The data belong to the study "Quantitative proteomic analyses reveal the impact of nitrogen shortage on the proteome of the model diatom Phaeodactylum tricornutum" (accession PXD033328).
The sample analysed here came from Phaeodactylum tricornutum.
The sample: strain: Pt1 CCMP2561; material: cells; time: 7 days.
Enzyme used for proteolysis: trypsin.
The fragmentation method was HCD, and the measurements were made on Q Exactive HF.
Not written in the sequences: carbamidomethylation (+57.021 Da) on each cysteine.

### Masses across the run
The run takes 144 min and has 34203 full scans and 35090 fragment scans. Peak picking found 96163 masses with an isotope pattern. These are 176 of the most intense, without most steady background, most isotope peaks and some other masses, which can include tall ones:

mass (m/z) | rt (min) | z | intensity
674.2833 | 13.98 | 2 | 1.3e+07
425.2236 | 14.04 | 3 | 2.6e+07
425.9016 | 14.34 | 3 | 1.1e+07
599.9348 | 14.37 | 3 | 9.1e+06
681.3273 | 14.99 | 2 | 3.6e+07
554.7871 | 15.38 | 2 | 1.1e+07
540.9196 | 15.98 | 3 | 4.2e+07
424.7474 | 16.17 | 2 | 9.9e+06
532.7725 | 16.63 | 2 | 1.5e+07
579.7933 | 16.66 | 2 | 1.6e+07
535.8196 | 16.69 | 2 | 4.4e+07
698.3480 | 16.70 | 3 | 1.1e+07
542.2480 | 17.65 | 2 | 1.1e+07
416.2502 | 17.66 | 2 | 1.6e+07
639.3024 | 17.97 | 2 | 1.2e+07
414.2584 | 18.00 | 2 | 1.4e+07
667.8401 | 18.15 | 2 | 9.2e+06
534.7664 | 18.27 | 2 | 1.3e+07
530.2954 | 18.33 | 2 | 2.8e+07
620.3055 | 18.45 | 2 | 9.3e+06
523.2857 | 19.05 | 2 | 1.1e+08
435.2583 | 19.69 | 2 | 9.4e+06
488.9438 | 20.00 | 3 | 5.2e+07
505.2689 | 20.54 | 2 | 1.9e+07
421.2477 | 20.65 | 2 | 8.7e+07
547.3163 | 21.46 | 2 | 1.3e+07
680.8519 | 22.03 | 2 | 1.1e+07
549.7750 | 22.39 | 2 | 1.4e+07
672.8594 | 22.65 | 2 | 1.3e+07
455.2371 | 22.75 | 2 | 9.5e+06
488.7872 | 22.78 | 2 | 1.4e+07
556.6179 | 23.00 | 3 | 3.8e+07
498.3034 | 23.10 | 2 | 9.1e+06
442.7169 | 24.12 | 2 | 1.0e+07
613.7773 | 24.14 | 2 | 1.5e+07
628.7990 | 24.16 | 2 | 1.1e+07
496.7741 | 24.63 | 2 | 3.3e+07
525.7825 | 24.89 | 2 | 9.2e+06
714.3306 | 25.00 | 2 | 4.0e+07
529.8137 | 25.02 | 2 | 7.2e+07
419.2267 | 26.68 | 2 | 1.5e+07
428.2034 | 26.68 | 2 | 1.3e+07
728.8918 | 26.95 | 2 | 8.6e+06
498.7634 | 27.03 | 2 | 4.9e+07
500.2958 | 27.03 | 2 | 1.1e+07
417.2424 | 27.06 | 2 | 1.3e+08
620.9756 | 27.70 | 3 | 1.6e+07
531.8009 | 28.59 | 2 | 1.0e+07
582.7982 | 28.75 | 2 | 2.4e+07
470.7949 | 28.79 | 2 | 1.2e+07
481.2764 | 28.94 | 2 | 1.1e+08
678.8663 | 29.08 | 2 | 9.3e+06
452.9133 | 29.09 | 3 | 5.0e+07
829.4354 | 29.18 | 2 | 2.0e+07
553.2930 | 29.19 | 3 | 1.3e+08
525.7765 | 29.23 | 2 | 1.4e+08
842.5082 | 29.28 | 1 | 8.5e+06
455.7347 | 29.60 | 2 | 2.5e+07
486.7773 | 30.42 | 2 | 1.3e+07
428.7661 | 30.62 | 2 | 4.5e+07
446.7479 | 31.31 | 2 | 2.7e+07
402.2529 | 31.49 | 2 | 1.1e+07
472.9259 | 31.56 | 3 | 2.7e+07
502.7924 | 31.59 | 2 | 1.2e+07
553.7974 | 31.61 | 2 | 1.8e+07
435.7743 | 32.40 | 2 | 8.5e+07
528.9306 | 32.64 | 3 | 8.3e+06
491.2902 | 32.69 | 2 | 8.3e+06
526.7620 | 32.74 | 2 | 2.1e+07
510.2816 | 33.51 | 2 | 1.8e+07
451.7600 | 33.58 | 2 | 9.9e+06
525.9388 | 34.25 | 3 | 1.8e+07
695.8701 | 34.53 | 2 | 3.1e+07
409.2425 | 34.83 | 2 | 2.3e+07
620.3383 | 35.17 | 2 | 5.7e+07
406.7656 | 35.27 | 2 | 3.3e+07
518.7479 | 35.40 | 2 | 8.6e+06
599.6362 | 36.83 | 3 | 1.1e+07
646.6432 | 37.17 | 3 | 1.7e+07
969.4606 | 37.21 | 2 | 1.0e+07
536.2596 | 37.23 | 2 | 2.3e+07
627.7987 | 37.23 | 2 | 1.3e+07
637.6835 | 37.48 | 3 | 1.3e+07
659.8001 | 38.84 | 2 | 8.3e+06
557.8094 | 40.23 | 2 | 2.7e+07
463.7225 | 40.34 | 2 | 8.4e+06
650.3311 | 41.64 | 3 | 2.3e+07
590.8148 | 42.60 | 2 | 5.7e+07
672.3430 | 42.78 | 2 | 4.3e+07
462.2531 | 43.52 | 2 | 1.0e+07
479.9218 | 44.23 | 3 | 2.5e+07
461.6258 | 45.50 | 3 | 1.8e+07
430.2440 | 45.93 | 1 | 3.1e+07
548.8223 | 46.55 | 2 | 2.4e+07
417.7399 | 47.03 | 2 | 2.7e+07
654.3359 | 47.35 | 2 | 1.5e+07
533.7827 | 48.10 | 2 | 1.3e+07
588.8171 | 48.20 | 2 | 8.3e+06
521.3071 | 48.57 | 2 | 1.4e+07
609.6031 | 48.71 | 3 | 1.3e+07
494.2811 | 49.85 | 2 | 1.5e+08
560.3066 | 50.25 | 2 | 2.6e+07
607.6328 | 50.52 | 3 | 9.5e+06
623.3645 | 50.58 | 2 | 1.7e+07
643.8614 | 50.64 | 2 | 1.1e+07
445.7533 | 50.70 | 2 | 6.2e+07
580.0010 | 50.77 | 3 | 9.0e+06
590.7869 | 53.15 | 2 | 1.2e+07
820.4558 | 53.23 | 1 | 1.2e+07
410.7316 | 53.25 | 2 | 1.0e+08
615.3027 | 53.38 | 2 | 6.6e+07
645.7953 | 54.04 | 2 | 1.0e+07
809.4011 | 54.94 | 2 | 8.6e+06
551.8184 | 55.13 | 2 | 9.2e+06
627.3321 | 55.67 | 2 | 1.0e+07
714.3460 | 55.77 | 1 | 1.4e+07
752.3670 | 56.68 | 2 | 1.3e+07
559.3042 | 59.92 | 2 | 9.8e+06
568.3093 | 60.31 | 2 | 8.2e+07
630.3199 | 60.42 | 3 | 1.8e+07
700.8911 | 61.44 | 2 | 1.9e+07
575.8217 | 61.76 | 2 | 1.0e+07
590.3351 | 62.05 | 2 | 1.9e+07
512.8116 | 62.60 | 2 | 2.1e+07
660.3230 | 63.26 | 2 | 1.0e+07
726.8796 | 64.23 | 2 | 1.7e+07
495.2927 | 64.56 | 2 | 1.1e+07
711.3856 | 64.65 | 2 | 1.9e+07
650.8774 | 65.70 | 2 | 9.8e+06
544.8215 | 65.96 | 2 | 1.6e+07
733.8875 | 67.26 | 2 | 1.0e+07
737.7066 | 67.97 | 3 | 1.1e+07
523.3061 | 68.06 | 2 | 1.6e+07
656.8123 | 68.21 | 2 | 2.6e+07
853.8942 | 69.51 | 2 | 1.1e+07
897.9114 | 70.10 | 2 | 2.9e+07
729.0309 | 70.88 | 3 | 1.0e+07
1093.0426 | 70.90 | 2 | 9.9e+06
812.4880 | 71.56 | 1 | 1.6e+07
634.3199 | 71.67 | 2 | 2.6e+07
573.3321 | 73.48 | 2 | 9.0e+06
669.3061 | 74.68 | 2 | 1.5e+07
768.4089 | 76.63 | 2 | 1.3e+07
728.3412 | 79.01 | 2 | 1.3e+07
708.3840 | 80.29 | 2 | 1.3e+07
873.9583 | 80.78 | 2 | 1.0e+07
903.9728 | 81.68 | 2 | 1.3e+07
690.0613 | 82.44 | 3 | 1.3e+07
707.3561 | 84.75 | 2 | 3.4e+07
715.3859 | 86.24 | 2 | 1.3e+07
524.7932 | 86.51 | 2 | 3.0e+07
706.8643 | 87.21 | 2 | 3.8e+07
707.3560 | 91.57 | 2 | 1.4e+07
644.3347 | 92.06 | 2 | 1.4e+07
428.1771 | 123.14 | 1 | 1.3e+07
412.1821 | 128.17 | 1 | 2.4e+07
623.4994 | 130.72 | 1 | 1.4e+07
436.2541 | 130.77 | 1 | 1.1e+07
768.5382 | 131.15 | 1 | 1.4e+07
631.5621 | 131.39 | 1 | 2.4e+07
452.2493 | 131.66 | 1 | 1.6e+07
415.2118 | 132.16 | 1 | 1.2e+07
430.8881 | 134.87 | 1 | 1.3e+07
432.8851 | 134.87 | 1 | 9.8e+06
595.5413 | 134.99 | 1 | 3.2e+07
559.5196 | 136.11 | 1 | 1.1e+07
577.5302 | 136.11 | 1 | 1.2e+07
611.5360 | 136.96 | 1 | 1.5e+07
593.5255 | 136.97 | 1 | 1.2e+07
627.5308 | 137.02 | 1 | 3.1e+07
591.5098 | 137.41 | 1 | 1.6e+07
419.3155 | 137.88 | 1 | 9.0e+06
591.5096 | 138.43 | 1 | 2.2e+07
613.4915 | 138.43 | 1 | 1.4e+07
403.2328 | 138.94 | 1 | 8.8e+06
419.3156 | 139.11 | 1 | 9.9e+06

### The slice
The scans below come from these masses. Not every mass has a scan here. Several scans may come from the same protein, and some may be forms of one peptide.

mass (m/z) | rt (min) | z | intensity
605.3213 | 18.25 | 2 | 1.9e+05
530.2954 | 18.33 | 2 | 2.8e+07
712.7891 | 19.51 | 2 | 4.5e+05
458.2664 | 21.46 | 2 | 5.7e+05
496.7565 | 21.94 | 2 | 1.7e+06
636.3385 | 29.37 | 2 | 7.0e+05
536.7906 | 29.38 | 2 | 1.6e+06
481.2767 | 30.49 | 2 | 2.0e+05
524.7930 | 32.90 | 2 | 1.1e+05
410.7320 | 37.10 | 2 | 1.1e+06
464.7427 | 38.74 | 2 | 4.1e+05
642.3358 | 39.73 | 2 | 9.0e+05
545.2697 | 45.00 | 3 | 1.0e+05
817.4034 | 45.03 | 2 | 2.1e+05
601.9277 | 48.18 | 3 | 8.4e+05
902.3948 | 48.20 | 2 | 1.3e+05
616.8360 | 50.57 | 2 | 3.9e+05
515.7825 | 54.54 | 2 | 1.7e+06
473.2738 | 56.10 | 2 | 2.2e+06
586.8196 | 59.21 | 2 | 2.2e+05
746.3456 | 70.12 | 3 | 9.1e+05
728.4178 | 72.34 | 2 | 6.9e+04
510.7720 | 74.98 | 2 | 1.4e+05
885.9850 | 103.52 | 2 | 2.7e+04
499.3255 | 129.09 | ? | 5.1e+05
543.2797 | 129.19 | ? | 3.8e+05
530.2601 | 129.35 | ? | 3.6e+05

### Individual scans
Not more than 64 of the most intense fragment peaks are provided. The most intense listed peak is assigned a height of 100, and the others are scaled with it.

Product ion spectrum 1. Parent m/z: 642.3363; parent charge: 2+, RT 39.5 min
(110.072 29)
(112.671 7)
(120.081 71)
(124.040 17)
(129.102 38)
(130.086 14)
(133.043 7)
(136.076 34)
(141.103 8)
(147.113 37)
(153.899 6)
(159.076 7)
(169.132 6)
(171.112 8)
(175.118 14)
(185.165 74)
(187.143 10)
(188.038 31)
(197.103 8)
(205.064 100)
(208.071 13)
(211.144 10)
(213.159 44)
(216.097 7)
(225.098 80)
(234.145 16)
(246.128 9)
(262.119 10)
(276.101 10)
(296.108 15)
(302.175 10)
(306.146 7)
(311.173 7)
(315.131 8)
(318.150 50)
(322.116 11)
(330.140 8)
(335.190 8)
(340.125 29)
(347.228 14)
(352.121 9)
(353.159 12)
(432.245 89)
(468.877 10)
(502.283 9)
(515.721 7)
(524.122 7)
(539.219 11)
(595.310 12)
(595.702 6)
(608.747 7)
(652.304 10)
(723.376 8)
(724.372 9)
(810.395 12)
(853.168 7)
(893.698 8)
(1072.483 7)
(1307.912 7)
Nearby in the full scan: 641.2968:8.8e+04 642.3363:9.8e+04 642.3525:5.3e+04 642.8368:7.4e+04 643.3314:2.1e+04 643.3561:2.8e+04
Interpretation: VLFNSGAYPTSK (prob. 99%)
Fragment annotation: 120.081 [imm. F], 129.102 [y1-H2O], 130.086 [y1-NH3], 136.076 [imm. Y], 147.113 [y1], 185.165 [a2], 213.159 [b2], 216.097 [int SGA], 234.145 [y2], 330.140 [int NSGA], 335.190 [y3], 432.245 [y4], 595.310 [y5], 723.376 [y7], 810.395 [y8]

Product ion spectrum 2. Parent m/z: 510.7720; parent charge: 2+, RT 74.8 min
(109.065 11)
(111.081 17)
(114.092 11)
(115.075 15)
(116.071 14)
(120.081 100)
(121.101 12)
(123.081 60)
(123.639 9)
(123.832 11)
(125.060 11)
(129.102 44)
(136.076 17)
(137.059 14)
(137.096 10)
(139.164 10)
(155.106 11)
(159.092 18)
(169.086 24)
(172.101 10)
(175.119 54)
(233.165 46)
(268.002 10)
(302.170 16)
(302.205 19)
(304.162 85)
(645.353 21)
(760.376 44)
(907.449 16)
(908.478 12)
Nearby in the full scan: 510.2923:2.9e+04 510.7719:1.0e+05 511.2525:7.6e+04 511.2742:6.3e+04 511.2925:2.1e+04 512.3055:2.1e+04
Interpretation: IFDLLDER (prob. 99%)
Fragment annotation: 120.081 [imm. F], 175.119 [y1], 233.165 [a2], 304.162 [y2], 645.353 [y5], 760.376 [y6], 907.449 [y7]

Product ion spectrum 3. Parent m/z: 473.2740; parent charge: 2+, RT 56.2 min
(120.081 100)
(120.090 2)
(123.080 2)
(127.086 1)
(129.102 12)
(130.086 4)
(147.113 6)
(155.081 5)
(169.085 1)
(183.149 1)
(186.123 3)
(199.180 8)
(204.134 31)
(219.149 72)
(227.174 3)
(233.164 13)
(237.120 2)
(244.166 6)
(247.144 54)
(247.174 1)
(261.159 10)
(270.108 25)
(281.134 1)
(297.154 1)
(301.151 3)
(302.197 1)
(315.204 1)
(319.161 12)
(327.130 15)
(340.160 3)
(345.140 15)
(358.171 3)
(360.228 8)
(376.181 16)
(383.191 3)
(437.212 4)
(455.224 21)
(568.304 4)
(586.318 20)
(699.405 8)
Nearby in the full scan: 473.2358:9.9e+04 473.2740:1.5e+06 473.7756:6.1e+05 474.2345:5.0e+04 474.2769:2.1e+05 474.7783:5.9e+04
Interpretation: VFLLPGDGK (prob. 99%)
Fragment annotation: 120.081 [imm. F], 127.086 [int PG-CO], 129.102 [y1-H2O], 130.086 [y1-NH3], 147.113 [y1], 155.081 [int PG], 186.123 [y2-H2O], 199.180 [int LL-CO], 204.134 [y2], 219.149 [a2], 227.174 [int LL], 233.164 [int FL-CO], 237.120 [y5^2+], 247.144 [b2], 261.159 [int FL], 270.108 [int PGD], 301.151 [y3-H2O], 319.161 [y3], 327.130 [int PGDG], 358.171 [y4-H2O], 360.228 [b3], 376.181 [y4], 383.191 [int LPGD], 455.224 [y5-H2O], 568.304 [y6-H2O], 586.318 [y6], 699.405 [y7]

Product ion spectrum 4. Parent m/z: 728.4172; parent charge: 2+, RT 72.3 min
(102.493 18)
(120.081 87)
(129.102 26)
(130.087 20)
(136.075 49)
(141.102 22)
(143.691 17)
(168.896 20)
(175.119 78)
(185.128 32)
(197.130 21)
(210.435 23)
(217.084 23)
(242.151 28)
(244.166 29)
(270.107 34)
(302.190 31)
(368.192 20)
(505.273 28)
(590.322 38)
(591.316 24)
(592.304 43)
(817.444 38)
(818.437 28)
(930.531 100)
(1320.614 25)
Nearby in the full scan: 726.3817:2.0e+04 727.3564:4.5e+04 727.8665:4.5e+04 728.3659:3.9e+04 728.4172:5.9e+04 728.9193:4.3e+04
Interpretation: ALGANVLNIGSAVTR (prob. 90%)
Fragment annotation: 175.119 [y1], 185.128 [b2], 242.151 [b3], 590.322 [y6], 817.444 [y8], 930.531 [y9]

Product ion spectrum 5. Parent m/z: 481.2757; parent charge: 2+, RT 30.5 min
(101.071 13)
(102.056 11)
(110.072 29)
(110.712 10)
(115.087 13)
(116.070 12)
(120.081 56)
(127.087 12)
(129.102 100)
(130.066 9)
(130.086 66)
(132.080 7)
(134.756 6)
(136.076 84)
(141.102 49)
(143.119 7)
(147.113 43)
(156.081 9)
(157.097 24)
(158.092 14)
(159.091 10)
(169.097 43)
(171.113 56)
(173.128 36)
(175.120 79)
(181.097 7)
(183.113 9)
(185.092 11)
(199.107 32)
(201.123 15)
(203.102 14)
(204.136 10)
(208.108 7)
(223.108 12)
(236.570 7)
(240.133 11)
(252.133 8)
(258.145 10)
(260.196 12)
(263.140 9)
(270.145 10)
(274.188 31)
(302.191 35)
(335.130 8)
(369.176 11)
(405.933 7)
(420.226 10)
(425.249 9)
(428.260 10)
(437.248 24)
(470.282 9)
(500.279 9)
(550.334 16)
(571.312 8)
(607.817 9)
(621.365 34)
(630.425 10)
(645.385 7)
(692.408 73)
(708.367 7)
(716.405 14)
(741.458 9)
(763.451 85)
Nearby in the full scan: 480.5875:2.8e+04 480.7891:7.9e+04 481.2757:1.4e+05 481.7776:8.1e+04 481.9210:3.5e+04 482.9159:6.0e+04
Interpretation: TPAAAIYVR (prob. 99%)
Fragment annotation: 136.076 [imm. Y], 158.092 [y1-NH3], 171.113 [a2], 175.120 [y1], 181.097 [b2-H2O], 199.107 [b2], 240.133 [int PAA], 252.133 [b3-H2O], 270.145 [b3], 274.188 [y2], 420.226 [y3-NH3], 437.248 [y3], 550.334 [y4], 621.365 [y5], 692.408 [y6], 763.451 [y7]

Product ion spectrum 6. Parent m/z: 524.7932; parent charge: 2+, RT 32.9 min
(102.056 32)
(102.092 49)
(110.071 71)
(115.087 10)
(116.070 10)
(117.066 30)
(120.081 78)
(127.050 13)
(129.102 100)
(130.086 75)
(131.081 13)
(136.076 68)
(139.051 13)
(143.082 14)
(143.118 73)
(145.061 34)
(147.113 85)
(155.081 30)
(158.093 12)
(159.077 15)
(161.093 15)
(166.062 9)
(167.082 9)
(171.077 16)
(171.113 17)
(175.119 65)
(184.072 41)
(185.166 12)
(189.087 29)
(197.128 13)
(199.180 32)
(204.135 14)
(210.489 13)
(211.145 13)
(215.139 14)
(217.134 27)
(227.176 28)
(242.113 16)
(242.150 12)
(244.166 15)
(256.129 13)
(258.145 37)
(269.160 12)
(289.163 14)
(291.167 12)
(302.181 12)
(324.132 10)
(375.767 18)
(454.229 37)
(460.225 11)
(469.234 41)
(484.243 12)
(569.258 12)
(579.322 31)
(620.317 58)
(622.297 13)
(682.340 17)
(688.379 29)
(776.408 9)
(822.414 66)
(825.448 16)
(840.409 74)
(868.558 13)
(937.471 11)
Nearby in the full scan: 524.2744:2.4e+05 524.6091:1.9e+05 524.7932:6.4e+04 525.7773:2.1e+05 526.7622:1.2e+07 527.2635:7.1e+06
Interpretation: LLNEAAVYR (prob. 35%)
Fragment annotation: 102.056 [imm. E], 136.076 [imm. Y], 158.093 [y1-NH3], 175.119 [y1], 199.180 [a2], 227.176 [b2], 579.322 [y5], 822.414 [y7]

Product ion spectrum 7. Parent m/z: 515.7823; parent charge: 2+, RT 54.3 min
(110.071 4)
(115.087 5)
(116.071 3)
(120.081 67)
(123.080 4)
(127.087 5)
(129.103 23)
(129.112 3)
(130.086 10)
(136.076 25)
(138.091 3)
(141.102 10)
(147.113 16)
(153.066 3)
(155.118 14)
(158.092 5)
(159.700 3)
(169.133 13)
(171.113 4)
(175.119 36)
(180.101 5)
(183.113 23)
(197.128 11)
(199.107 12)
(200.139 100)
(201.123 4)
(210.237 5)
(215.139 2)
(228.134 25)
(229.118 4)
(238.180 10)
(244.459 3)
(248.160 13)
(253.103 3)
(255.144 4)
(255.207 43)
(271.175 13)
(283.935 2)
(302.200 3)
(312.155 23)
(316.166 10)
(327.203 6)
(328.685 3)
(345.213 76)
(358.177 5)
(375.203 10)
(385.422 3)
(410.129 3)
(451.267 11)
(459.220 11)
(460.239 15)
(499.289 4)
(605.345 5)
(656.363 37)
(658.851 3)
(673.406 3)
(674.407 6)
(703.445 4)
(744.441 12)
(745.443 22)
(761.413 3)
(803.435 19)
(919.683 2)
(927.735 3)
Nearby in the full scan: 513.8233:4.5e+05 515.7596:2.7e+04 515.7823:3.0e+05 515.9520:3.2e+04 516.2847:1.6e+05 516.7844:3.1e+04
Interpretation: NLFPVDPTK (prob. 99%)
Fragment annotation: 120.081 [imm. F], 129.103 [y1-H2O], 130.086 [y1-NH3], 147.113 [y1], 169.133 [int PV-CO], 171.113 [int PT-CO], 197.128 [int PV], 199.107 [int PT], 200.139 [a2], 228.134 [b2], 248.160 [y2], 312.155 [int PVD], 327.203 [y3-H2O], 328.685 [y6^2+], 345.213 [y3], 358.177 [b3-NH3], 375.203 [b3], 460.239 [y4], 656.363 [y6], 803.435 [y7]

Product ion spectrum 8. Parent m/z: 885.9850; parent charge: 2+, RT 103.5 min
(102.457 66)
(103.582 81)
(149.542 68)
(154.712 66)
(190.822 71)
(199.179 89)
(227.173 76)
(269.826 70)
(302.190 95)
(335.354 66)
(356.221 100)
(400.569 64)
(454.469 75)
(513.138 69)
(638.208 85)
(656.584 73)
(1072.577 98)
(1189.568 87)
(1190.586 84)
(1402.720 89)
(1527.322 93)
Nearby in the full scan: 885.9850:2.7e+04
Interpretation: LLEIIPDDTPVTAAFR (prob. 60%)
Fragment annotation: 199.179 [a2], 227.173 [b2], 356.221 [b3], 1189.568 [y11]

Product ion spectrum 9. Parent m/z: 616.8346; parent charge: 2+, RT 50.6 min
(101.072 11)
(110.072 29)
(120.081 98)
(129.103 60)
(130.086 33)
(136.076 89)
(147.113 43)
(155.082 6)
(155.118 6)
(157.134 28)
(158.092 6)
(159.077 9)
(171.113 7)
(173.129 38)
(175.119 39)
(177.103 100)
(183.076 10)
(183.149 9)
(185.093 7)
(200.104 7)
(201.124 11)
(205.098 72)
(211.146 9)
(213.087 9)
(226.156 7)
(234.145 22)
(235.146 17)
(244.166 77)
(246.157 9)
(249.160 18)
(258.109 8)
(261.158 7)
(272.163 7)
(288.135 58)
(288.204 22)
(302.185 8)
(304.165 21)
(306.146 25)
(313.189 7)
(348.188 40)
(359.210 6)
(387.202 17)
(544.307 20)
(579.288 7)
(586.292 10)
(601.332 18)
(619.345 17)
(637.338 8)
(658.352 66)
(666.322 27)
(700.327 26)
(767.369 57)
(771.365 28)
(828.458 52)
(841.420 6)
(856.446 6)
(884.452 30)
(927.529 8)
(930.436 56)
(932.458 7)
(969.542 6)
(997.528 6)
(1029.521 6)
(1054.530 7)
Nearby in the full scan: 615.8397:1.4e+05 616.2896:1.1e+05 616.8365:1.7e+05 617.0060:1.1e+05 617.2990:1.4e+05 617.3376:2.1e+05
Interpretation: GFTVGIGGPVGSGK (prob. 99%)
Fragment annotation: 120.081 [imm. F], 129.103 [y1-H2O], 130.086 [y1-NH3], 147.113 [y1], 155.082 [int GP], 171.113 [int GI], 173.129 [int TV-CO], 177.103 [a2], 201.124 [int TV], 205.098 [b2], 288.135 [b3-H2O], 306.146 [b3], 348.188 [y4], 387.202 [b4-H2O], 544.307 [y6], 601.332 [y7], 658.352 [y8], 828.458 [y10], 927.529 [y11]

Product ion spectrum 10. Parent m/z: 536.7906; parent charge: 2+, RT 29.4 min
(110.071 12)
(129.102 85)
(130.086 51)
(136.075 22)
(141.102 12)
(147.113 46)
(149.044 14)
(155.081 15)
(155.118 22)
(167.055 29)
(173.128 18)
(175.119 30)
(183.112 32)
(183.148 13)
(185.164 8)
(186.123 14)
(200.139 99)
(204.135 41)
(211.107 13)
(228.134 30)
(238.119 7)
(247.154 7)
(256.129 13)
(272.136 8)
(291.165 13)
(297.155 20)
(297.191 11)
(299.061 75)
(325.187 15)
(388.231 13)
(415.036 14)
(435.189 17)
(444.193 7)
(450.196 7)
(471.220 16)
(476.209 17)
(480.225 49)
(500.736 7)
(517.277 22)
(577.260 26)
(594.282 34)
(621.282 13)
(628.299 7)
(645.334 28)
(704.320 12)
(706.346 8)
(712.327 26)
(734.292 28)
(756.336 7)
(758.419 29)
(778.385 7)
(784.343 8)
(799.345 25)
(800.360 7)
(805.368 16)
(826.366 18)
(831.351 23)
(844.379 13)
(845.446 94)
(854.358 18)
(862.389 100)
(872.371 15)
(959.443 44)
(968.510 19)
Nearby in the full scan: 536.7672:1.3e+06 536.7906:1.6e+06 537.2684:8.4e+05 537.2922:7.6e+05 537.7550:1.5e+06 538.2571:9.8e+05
Interpretation: NLSLQEVNR (prob. 99%)
Fragment annotation: 175.119 [y1], 200.139 [a2], 211.107 [b2-NH3], 228.134 [b2], 272.136 [y2-NH3], 297.155 [b3-H2O], 388.231 [y3], 471.220 [int QEVN], 517.277 [y4], 628.299 [y5-NH3], 645.334 [y5], 758.419 [y6], 845.446 [y7]

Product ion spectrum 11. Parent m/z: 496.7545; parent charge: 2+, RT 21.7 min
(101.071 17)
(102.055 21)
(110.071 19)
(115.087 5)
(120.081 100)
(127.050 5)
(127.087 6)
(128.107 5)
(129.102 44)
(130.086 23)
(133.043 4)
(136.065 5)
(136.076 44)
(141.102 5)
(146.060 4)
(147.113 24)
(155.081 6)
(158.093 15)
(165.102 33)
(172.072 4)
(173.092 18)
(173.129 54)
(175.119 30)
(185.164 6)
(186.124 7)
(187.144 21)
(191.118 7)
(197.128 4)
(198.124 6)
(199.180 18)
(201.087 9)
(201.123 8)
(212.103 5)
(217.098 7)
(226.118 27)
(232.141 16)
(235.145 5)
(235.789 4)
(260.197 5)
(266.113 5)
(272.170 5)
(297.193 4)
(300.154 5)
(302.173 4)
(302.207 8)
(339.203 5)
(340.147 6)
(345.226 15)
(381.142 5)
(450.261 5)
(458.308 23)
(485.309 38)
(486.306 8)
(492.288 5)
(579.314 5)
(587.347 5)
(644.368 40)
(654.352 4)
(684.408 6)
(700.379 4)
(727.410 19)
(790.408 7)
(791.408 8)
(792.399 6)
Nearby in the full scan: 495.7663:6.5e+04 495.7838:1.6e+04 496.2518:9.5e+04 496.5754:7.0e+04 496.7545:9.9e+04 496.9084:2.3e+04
Interpretation: AEM(+15.99)GELLGR picked at isotope +1 (prob. 90%)
Fragment annotation: 102.055 [imm. E], 158.093 [y1-NH3], 173.092 [a2], 175.119 [y1], 201.087 [b2], 232.141 [y2], 300.154 [int GEL], 345.226 [y3], 458.308 [y4], 587.347 [y5], 644.368 [y6], 727.410 [y7-CH4SO], 791.408 [y7]

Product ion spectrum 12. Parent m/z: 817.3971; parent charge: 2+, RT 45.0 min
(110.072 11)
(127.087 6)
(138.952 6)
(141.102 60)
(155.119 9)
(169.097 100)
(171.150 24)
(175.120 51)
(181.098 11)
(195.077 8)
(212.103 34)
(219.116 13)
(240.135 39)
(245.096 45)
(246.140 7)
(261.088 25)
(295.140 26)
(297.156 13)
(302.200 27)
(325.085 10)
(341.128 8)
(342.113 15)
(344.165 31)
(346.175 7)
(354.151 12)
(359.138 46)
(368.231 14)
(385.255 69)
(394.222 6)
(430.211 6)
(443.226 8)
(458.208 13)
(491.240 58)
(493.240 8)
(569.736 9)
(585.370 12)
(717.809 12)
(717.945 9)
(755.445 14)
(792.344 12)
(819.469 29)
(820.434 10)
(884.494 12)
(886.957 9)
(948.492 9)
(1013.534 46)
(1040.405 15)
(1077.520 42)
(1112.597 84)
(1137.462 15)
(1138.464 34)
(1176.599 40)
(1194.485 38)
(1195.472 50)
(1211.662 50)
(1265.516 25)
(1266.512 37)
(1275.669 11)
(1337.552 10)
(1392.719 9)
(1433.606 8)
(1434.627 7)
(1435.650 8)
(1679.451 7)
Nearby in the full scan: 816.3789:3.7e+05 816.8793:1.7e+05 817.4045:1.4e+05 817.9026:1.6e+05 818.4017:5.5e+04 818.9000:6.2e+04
Interpretation: NPM(+15.99)VVEESM(+15.99)SIPLR (prob. 99%)
Fragment annotation: 175.120 [y1], 195.077 [b2-NH3], 212.103 [b2], 295.140 [b3-CH4SO], 341.128 [b3-H2O], 342.113 [b3-NH3], 344.165 [int PM(+15.99)V], 359.138 [b3], 368.231 [y3-NH3], 385.255 [y3], 430.211 [a4], 458.208 [b4], 585.370 [y5], 755.445 [y7-CH4SO], 948.492 [y8], 1013.534 [y9-CH4SO], 1077.520 [y9], 1112.597 [y10-CH4SO], 1176.599 [y10], 1211.662 [y11-CH4SO], 1275.669 [y11]

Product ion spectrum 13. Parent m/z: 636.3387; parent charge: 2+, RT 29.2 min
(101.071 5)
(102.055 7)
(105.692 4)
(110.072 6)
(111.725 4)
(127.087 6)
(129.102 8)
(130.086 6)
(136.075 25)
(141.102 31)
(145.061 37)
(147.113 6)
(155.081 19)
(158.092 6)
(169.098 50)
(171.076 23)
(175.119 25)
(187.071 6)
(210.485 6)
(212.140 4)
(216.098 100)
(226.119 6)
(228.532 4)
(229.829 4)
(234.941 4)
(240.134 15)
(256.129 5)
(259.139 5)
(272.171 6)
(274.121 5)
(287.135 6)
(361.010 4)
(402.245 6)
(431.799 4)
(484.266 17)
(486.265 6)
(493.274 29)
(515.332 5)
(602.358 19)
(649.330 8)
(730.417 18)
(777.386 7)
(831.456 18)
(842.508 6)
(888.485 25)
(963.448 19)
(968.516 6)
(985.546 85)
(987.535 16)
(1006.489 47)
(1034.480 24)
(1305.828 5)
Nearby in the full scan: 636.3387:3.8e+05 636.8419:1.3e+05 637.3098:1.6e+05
Interpretation: SGAAPGTGASLLNR (prob. 99%)
Fragment annotation: 127.087 [int PG-CO], 141.102 [int AP-CO], 145.061 [b2], 155.081 [int PG], 158.092 [y1-NH3], 169.098 [int AP], 175.119 [y1], 216.098 [b3], 226.119 [int APG], 240.134 [int AAP], 256.129 [int PGT], 259.139 [a4], 287.135 [b4], 402.245 [y3], 484.266 [y10-H2O^2+], 493.274 [y10^2+], 515.332 [y4], 602.358 [y5], 730.417 [y7], 831.456 [y8], 888.485 [y9], 968.516 [y10-NH3], 985.546 [y10]

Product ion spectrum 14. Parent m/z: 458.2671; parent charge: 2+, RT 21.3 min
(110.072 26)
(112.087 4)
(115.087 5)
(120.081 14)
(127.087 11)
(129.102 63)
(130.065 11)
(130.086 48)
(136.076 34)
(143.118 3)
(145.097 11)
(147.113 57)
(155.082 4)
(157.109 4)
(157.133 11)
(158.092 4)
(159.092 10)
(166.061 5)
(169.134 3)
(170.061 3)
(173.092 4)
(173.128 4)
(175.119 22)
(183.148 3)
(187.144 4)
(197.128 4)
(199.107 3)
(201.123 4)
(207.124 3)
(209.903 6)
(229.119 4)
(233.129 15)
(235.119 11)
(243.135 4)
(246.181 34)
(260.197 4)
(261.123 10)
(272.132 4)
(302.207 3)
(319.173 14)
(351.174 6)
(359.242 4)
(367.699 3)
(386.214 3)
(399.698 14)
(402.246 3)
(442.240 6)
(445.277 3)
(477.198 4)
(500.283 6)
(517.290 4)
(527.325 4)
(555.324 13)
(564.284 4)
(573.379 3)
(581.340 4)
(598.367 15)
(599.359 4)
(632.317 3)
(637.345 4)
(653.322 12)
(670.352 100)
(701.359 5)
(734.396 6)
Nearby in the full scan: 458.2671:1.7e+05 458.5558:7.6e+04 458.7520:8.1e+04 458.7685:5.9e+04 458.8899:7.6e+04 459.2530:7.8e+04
Interpretation: RDLGLDVK (prob. 98%)
Fragment annotation: 112.087 [imm. R-NH3], 129.102 [y1-H2O], 130.086 [y1-NH3], 147.113 [y1], 246.181 [y2], 272.132 [b2], 442.240 [b4], 555.324 [b5], 653.322 [b6-NH3], 670.352 [b6]

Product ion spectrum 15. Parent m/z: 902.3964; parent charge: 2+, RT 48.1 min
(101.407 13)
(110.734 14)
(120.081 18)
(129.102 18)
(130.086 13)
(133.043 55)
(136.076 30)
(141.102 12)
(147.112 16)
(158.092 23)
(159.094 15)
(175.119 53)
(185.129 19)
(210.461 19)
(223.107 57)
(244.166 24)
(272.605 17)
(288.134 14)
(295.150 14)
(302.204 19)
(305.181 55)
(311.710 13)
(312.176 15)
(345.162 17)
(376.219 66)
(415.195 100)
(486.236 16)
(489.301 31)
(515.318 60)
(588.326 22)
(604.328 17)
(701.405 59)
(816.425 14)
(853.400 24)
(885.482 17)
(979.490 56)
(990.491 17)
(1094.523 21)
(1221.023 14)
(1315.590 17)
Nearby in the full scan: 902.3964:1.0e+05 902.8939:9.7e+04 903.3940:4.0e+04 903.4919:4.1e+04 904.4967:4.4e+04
Interpretation: NACGSGYDYDIYLHR (prob. 90%)
Fragment annotation: 133.043 [imm. C(cam)], 136.076 [imm. Y], 158.092 [a2], 175.119 [y1], 295.150 [y2-NH3], 312.176 [y2], 588.326 [y4], 701.405 [y5], 816.425 [y6], 979.490 [y7], 1094.523 [y8]

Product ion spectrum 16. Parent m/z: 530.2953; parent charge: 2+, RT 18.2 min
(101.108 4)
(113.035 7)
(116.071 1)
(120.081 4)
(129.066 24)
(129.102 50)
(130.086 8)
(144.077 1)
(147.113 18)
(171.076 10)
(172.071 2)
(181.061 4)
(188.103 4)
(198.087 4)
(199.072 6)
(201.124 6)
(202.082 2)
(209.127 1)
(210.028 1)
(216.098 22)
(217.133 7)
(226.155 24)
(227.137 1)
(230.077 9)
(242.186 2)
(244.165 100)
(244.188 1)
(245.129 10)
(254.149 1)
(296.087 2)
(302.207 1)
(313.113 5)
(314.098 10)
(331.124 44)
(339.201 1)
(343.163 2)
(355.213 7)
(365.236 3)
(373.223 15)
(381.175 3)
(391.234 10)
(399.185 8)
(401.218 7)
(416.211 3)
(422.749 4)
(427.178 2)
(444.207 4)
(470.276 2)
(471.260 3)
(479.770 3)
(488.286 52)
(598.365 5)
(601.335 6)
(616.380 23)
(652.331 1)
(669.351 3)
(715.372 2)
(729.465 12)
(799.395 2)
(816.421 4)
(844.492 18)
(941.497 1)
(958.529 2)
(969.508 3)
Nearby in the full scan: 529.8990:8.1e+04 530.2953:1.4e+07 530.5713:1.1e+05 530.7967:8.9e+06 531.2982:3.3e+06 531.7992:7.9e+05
Interpretation: TNDIKPFPK (prob. 99%)
Fragment annotation: 101.108 [imm. K], 120.081 [imm. F], 129.102 [y1-H2O], 130.086 [y1-NH3], 147.113 [y1], 188.103 [a2], 198.087 [b2-H2O], 199.072 [b2-NH3], 202.082 [int ND-CO], 216.098 [b2], 217.133 [int PF-CO], 226.155 [y2-H2O], 227.137 [y2-NH3], 230.077 [int ND], 242.186 [int IK], 244.165 [y2], 245.129 [int PF], 313.113 [b3-H2O], 314.098 [b3-NH3], 331.124 [b3], 343.163 [int NDI], 365.236 [y6^2+], 373.223 [y3-H2O], 391.234 [y3], 416.211 [a4], 422.749 [y7^2+], 427.178 [b4-NH3], 444.207 [b4], 470.276 [y4-H2O], 471.260 [y4-NH3], 479.770 [y8^2+], 488.286 [y4], 616.380 [y5], 652.331 [b6-NH3], 669.351 [b6], 729.465 [y6], 799.395 [b7-NH3], 816.421 [b7], 844.492 [y7], 958.529 [y8]

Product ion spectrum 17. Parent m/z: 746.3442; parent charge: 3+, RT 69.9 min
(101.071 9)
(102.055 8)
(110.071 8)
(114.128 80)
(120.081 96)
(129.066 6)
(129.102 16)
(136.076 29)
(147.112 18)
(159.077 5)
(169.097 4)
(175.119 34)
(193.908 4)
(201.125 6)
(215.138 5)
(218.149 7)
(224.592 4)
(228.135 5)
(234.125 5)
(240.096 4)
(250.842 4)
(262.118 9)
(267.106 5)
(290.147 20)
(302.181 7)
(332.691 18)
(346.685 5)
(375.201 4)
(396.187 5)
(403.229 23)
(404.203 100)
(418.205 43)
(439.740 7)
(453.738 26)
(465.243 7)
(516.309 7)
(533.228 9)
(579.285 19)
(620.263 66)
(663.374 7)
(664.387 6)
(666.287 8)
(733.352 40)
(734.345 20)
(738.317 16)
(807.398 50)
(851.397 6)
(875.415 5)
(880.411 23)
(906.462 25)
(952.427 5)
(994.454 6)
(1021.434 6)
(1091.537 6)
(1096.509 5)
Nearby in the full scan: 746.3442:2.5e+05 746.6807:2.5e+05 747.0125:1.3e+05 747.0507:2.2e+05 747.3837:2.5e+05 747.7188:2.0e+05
Interpretation: ASQAEHNLTSGFNFLSDQDR (prob. 99%)
Fragment annotation: 101.071 [imm. Q], 102.055 [imm. E], 110.071 [imm. H], 120.081 [imm. F], 159.077 [b2], 175.119 [y1], 290.147 [y2], 375.201 [int NFL], 418.205 [y3], 533.228 [y4], 620.263 [y5], 733.352 [y6], 738.317 [b7], 851.397 [b8], 880.411 [y7], 994.454 [y8], 1096.509 [b11]

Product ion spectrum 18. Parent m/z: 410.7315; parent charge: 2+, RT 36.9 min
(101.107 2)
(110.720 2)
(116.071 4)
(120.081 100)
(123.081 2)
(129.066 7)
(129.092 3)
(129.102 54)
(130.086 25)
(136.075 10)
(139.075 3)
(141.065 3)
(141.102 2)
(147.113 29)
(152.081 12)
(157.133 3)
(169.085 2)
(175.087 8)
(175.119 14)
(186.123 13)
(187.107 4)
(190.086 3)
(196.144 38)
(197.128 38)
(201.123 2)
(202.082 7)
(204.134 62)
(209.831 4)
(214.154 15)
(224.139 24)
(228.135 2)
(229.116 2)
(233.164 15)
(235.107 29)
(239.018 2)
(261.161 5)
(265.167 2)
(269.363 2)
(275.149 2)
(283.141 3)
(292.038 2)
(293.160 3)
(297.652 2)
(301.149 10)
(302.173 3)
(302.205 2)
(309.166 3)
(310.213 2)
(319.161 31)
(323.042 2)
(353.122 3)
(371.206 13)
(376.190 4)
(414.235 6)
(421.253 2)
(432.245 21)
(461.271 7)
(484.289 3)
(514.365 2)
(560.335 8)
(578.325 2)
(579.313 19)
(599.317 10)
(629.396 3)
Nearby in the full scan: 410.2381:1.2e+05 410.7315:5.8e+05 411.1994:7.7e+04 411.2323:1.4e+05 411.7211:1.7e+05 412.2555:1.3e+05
Interpretation: QLFLDGK (prob. 99%)
Fragment annotation: 101.107 [imm. K], 120.081 [imm. F], 129.102 [y1-H2O], 130.086 [y1-NH3], 147.113 [y1], 186.123 [y2-H2O], 187.107 [y2-NH3], 201.123 [int LD-CO], 204.134 [y2], 214.154 [a2], 224.139 [b2-H2O], 229.116 [int LD], 233.164 [int LF-CO], 261.161 [int LF], 301.149 [y3-H2O], 319.161 [y3], 371.206 [b3-H2O], 414.235 [y4-H2O], 432.245 [y4], 484.289 [b4-H2O], 579.313 [y5], 599.317 [b5-H2O]

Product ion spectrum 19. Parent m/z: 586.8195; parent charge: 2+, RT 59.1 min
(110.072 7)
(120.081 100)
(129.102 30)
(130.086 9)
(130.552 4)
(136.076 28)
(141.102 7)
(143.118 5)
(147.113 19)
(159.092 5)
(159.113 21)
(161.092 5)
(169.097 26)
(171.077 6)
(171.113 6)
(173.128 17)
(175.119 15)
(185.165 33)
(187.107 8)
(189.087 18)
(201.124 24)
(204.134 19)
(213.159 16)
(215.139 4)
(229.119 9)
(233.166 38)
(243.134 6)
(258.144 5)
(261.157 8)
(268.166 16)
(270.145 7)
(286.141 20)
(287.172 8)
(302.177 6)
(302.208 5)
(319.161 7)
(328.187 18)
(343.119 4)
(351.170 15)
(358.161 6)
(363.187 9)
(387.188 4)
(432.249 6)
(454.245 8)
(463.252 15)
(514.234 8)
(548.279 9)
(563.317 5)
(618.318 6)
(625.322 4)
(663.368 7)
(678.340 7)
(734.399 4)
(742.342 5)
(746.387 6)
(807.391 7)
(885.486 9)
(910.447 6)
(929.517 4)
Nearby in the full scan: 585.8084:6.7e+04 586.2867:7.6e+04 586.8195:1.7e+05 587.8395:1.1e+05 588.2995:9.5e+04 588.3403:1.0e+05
Interpretation: TSVPAVWIDGK (prob. 99%)
Fragment annotation: 129.102 [y1-H2O], 130.086 [y1-NH3], 147.113 [y1], 159.092 [imm. W], 161.092 [a2], 171.077 [b2-H2O], 187.107 [y2-NH3], 189.087 [b2], 204.134 [y2], 270.145 [b3-H2O], 319.161 [y3], 432.249 [y4], 618.318 [y5], 885.486 [y8]

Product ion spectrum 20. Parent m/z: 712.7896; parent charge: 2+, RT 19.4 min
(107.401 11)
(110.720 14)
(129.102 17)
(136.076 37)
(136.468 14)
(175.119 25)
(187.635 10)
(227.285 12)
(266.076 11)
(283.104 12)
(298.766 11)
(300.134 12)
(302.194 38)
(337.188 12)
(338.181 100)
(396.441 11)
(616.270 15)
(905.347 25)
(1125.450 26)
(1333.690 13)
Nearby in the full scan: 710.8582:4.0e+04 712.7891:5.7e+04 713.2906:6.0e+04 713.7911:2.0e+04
Interpretation: NGQGYSSDYDYR (prob. 90%)
Fragment annotation: 136.076 [imm. Y], 175.119 [y1], 283.104 [b3-NH3], 300.134 [b3], 338.181 [y2], 616.270 [y4], 905.347 [y7], 1125.450 [y9]

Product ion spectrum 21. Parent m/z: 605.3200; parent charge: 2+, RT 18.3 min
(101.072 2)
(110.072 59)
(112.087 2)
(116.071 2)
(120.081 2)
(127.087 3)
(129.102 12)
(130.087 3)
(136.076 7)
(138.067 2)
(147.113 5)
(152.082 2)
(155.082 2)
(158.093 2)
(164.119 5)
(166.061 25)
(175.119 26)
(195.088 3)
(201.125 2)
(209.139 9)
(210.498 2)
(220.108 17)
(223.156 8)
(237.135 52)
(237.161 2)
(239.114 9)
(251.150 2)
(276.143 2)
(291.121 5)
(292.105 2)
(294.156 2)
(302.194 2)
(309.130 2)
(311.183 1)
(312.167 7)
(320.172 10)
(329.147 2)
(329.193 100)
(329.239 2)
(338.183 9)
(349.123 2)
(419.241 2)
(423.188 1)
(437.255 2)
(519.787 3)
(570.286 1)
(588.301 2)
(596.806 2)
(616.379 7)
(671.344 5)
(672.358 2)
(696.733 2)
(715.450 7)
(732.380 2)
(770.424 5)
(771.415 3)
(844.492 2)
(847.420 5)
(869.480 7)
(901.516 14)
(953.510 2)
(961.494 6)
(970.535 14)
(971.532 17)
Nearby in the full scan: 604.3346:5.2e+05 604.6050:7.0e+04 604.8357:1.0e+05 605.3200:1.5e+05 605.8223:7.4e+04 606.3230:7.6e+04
Interpretation: GNHGEVASALVR (prob. 99%)
Fragment annotation: 110.072 [imm. H], 112.087 [imm. R-NH3], 158.093 [y1-NH3], 175.119 [y1], 291.121 [b3-H2O], 292.105 [b3-NH3], 309.130 [b3], 349.123 [b4-NH3], 519.787 [y10^2+], 596.806 [parent-NH3^2+], 616.379 [y6], 715.450 [y7], 844.492 [y8], 901.516 [y9]

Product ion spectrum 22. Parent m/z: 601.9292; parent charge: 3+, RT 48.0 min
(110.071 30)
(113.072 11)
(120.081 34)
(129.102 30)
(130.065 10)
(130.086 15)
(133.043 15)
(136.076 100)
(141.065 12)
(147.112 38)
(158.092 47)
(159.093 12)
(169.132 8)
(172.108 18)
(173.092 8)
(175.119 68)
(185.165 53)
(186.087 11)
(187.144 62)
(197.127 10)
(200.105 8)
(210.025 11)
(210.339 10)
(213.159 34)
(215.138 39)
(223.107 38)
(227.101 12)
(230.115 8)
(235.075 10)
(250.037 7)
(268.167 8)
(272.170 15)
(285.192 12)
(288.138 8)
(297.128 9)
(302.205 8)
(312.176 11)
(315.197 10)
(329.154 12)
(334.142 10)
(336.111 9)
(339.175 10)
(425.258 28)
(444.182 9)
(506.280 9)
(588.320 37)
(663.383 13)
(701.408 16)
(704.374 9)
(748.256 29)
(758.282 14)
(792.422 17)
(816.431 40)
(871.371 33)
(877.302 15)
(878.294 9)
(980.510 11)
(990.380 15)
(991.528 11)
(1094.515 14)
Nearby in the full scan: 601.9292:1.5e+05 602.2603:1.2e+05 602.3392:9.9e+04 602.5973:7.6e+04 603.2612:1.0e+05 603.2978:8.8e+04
The same neutral mass as scan 15, at another charge and at about the same time. Recurring here: scan 15's y1, y2, y4, y5, y6 and y8.
Interpretation: NACGSGYDYDIYLHR (prob. 99%)
Fragment annotation: 110.071 [imm. H], 133.043 [imm. C(cam)], 136.076 [imm. Y], 158.092 [a2], 175.119 [y1], 186.087 [b2], 312.176 [y2], 425.258 [y3], 588.320 [y4], 701.408 [y5], 816.431 [y6], 1094.515 [y8]

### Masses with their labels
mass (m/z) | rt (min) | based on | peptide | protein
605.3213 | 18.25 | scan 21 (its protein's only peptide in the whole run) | GNHGEVASALVR | Ankyrin repeat protein (A0A8J9T9S8) (rests on one peptide)
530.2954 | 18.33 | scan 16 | TNDIKPFPK | Photosystem II Psb31 protein domain-containing protein (A0A8J9SXJ5)
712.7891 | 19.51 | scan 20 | NGQGYSSDYDYR | Photosystem II Psb31 protein domain-containing protein (A0A8J9SXJ5)
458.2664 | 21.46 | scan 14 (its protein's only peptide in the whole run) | RDLGLDVK | Uncharacterized protein (B7FR70) (rests on one peptide)
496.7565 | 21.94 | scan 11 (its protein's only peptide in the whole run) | AEM(+15.99)GELLGR picked at isotope +1 | Glutaredoxin domain-containing protein (B7FXD7) (rests on one peptide)
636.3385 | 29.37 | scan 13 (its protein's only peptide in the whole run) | SGAAPGTGASLLNR | Uncharacterized protein (B7FYW7) (rests on one peptide)
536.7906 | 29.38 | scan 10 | NLSLQEVNR | Plastid division protein FtsZ (B7G6W8)
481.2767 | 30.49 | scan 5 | TPAAAIYVR | Photosystem II Psb31 protein domain-containing protein (A0A8J9SXJ5)
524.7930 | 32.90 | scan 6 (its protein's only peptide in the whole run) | LLNEAAVYR (only a guess) | Enoyl reductase (ER) domain-containing protein (A0A8J9SJE0), if the peptide is right (rests on one peptide)
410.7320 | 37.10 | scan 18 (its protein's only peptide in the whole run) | QLFLDGK | Uncharacterized protein (B7FWX0) (rests on one peptide)
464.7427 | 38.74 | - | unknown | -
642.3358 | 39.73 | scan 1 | VLFNSGAYPTSK | Photosystem II Psb31 protein domain-containing protein (A0A8J9SXJ5)
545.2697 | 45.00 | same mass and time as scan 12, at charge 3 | NPM(+15.99)VVEESM(+15.99)SIPLR | NADH dehydrogenase [ubiquinone] flavoprotein 1, mitochondrial (B5Y4V1)
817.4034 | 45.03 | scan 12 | NPM(+15.99)VVEESM(+15.99)SIPLR | NADH dehydrogenase [ubiquinone] flavoprotein 1, mitochondrial (B5Y4V1)
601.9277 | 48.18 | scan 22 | NACGSGYDYDIYLHR | NADH dehydrogenase [ubiquinone] flavoprotein 1, mitochondrial (B5Y4V1)
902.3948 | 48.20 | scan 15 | NACGSGYDYDIYLHR | NADH dehydrogenase [ubiquinone] flavoprotein 1, mitochondrial (B5Y4V1)
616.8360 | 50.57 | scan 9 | GFTVGIGGPVGSGK | CobW/HypB/UreG nucleotide-binding domain-containing protein (A0A8J9X6V8)
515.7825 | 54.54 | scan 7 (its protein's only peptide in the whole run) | NLFPVDPTK | Uncharacterized protein (B7FRR7) (rests on one peptide)
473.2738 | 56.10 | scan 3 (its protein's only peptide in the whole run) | VFLLPGDGK | rps9 (rests on one peptide)
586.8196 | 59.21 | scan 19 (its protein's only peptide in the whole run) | TSVPAVWIDGK | Glutaredoxin domain-containing protein (B7FXD7) (rests on one peptide)
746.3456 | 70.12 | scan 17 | ASQAEHNLTSGFNFLSDQDR | NADH dehydrogenase [ubiquinone] flavoprotein 1, mitochondrial (B5Y4V1)
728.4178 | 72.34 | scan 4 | ALGANVLNIGSAVTR | Plastid division protein FtsZ (B7G6W8)
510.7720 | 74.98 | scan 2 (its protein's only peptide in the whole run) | IFDLLDER | VWFA domain-containing protein (B5Y3Y2) (rests on one peptide)
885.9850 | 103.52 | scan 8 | LLEIIPDDTPVTAAFR (uncertain) | Plastid division protein FtsZ (B7G6W8), if the peptide is right
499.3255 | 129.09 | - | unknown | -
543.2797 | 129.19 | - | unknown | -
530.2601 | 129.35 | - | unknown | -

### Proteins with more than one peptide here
- Scans 1, 5, 16 and 20: 4 peptides of Photosystem II Psb31 protein domain-containing protein (PTTT1_LOCUS8987, A0A8J9SXJ5). These scans cover residues 76-87, 124-132, 137-148 and 151-159 of its 159 residues.
- Scans 4 and 10: 2 peptides of Plastid division protein FtsZ (PHATRDRAFT_48370, B7G6W8). These scans cover residues 148-162 and 364-372 of its 429 residues. Scan 8 may belong here too.
- Scans 11 and 19: 2 peptides of Glutaredoxin domain-containing protein (PHATRDRAFT_51837, B7FXD7). These scans cover residues 48-67 of its 72 residues.
- Scans 12, 15, 17 and 22: 3 peptides of NADH dehydrogenase [ubiquinone] flavoprotein 1, mitochondrial (PHATR_43944, B5Y4V1). These scans cover residues 25-44, 189-203 and 288-301 of its 493 residues.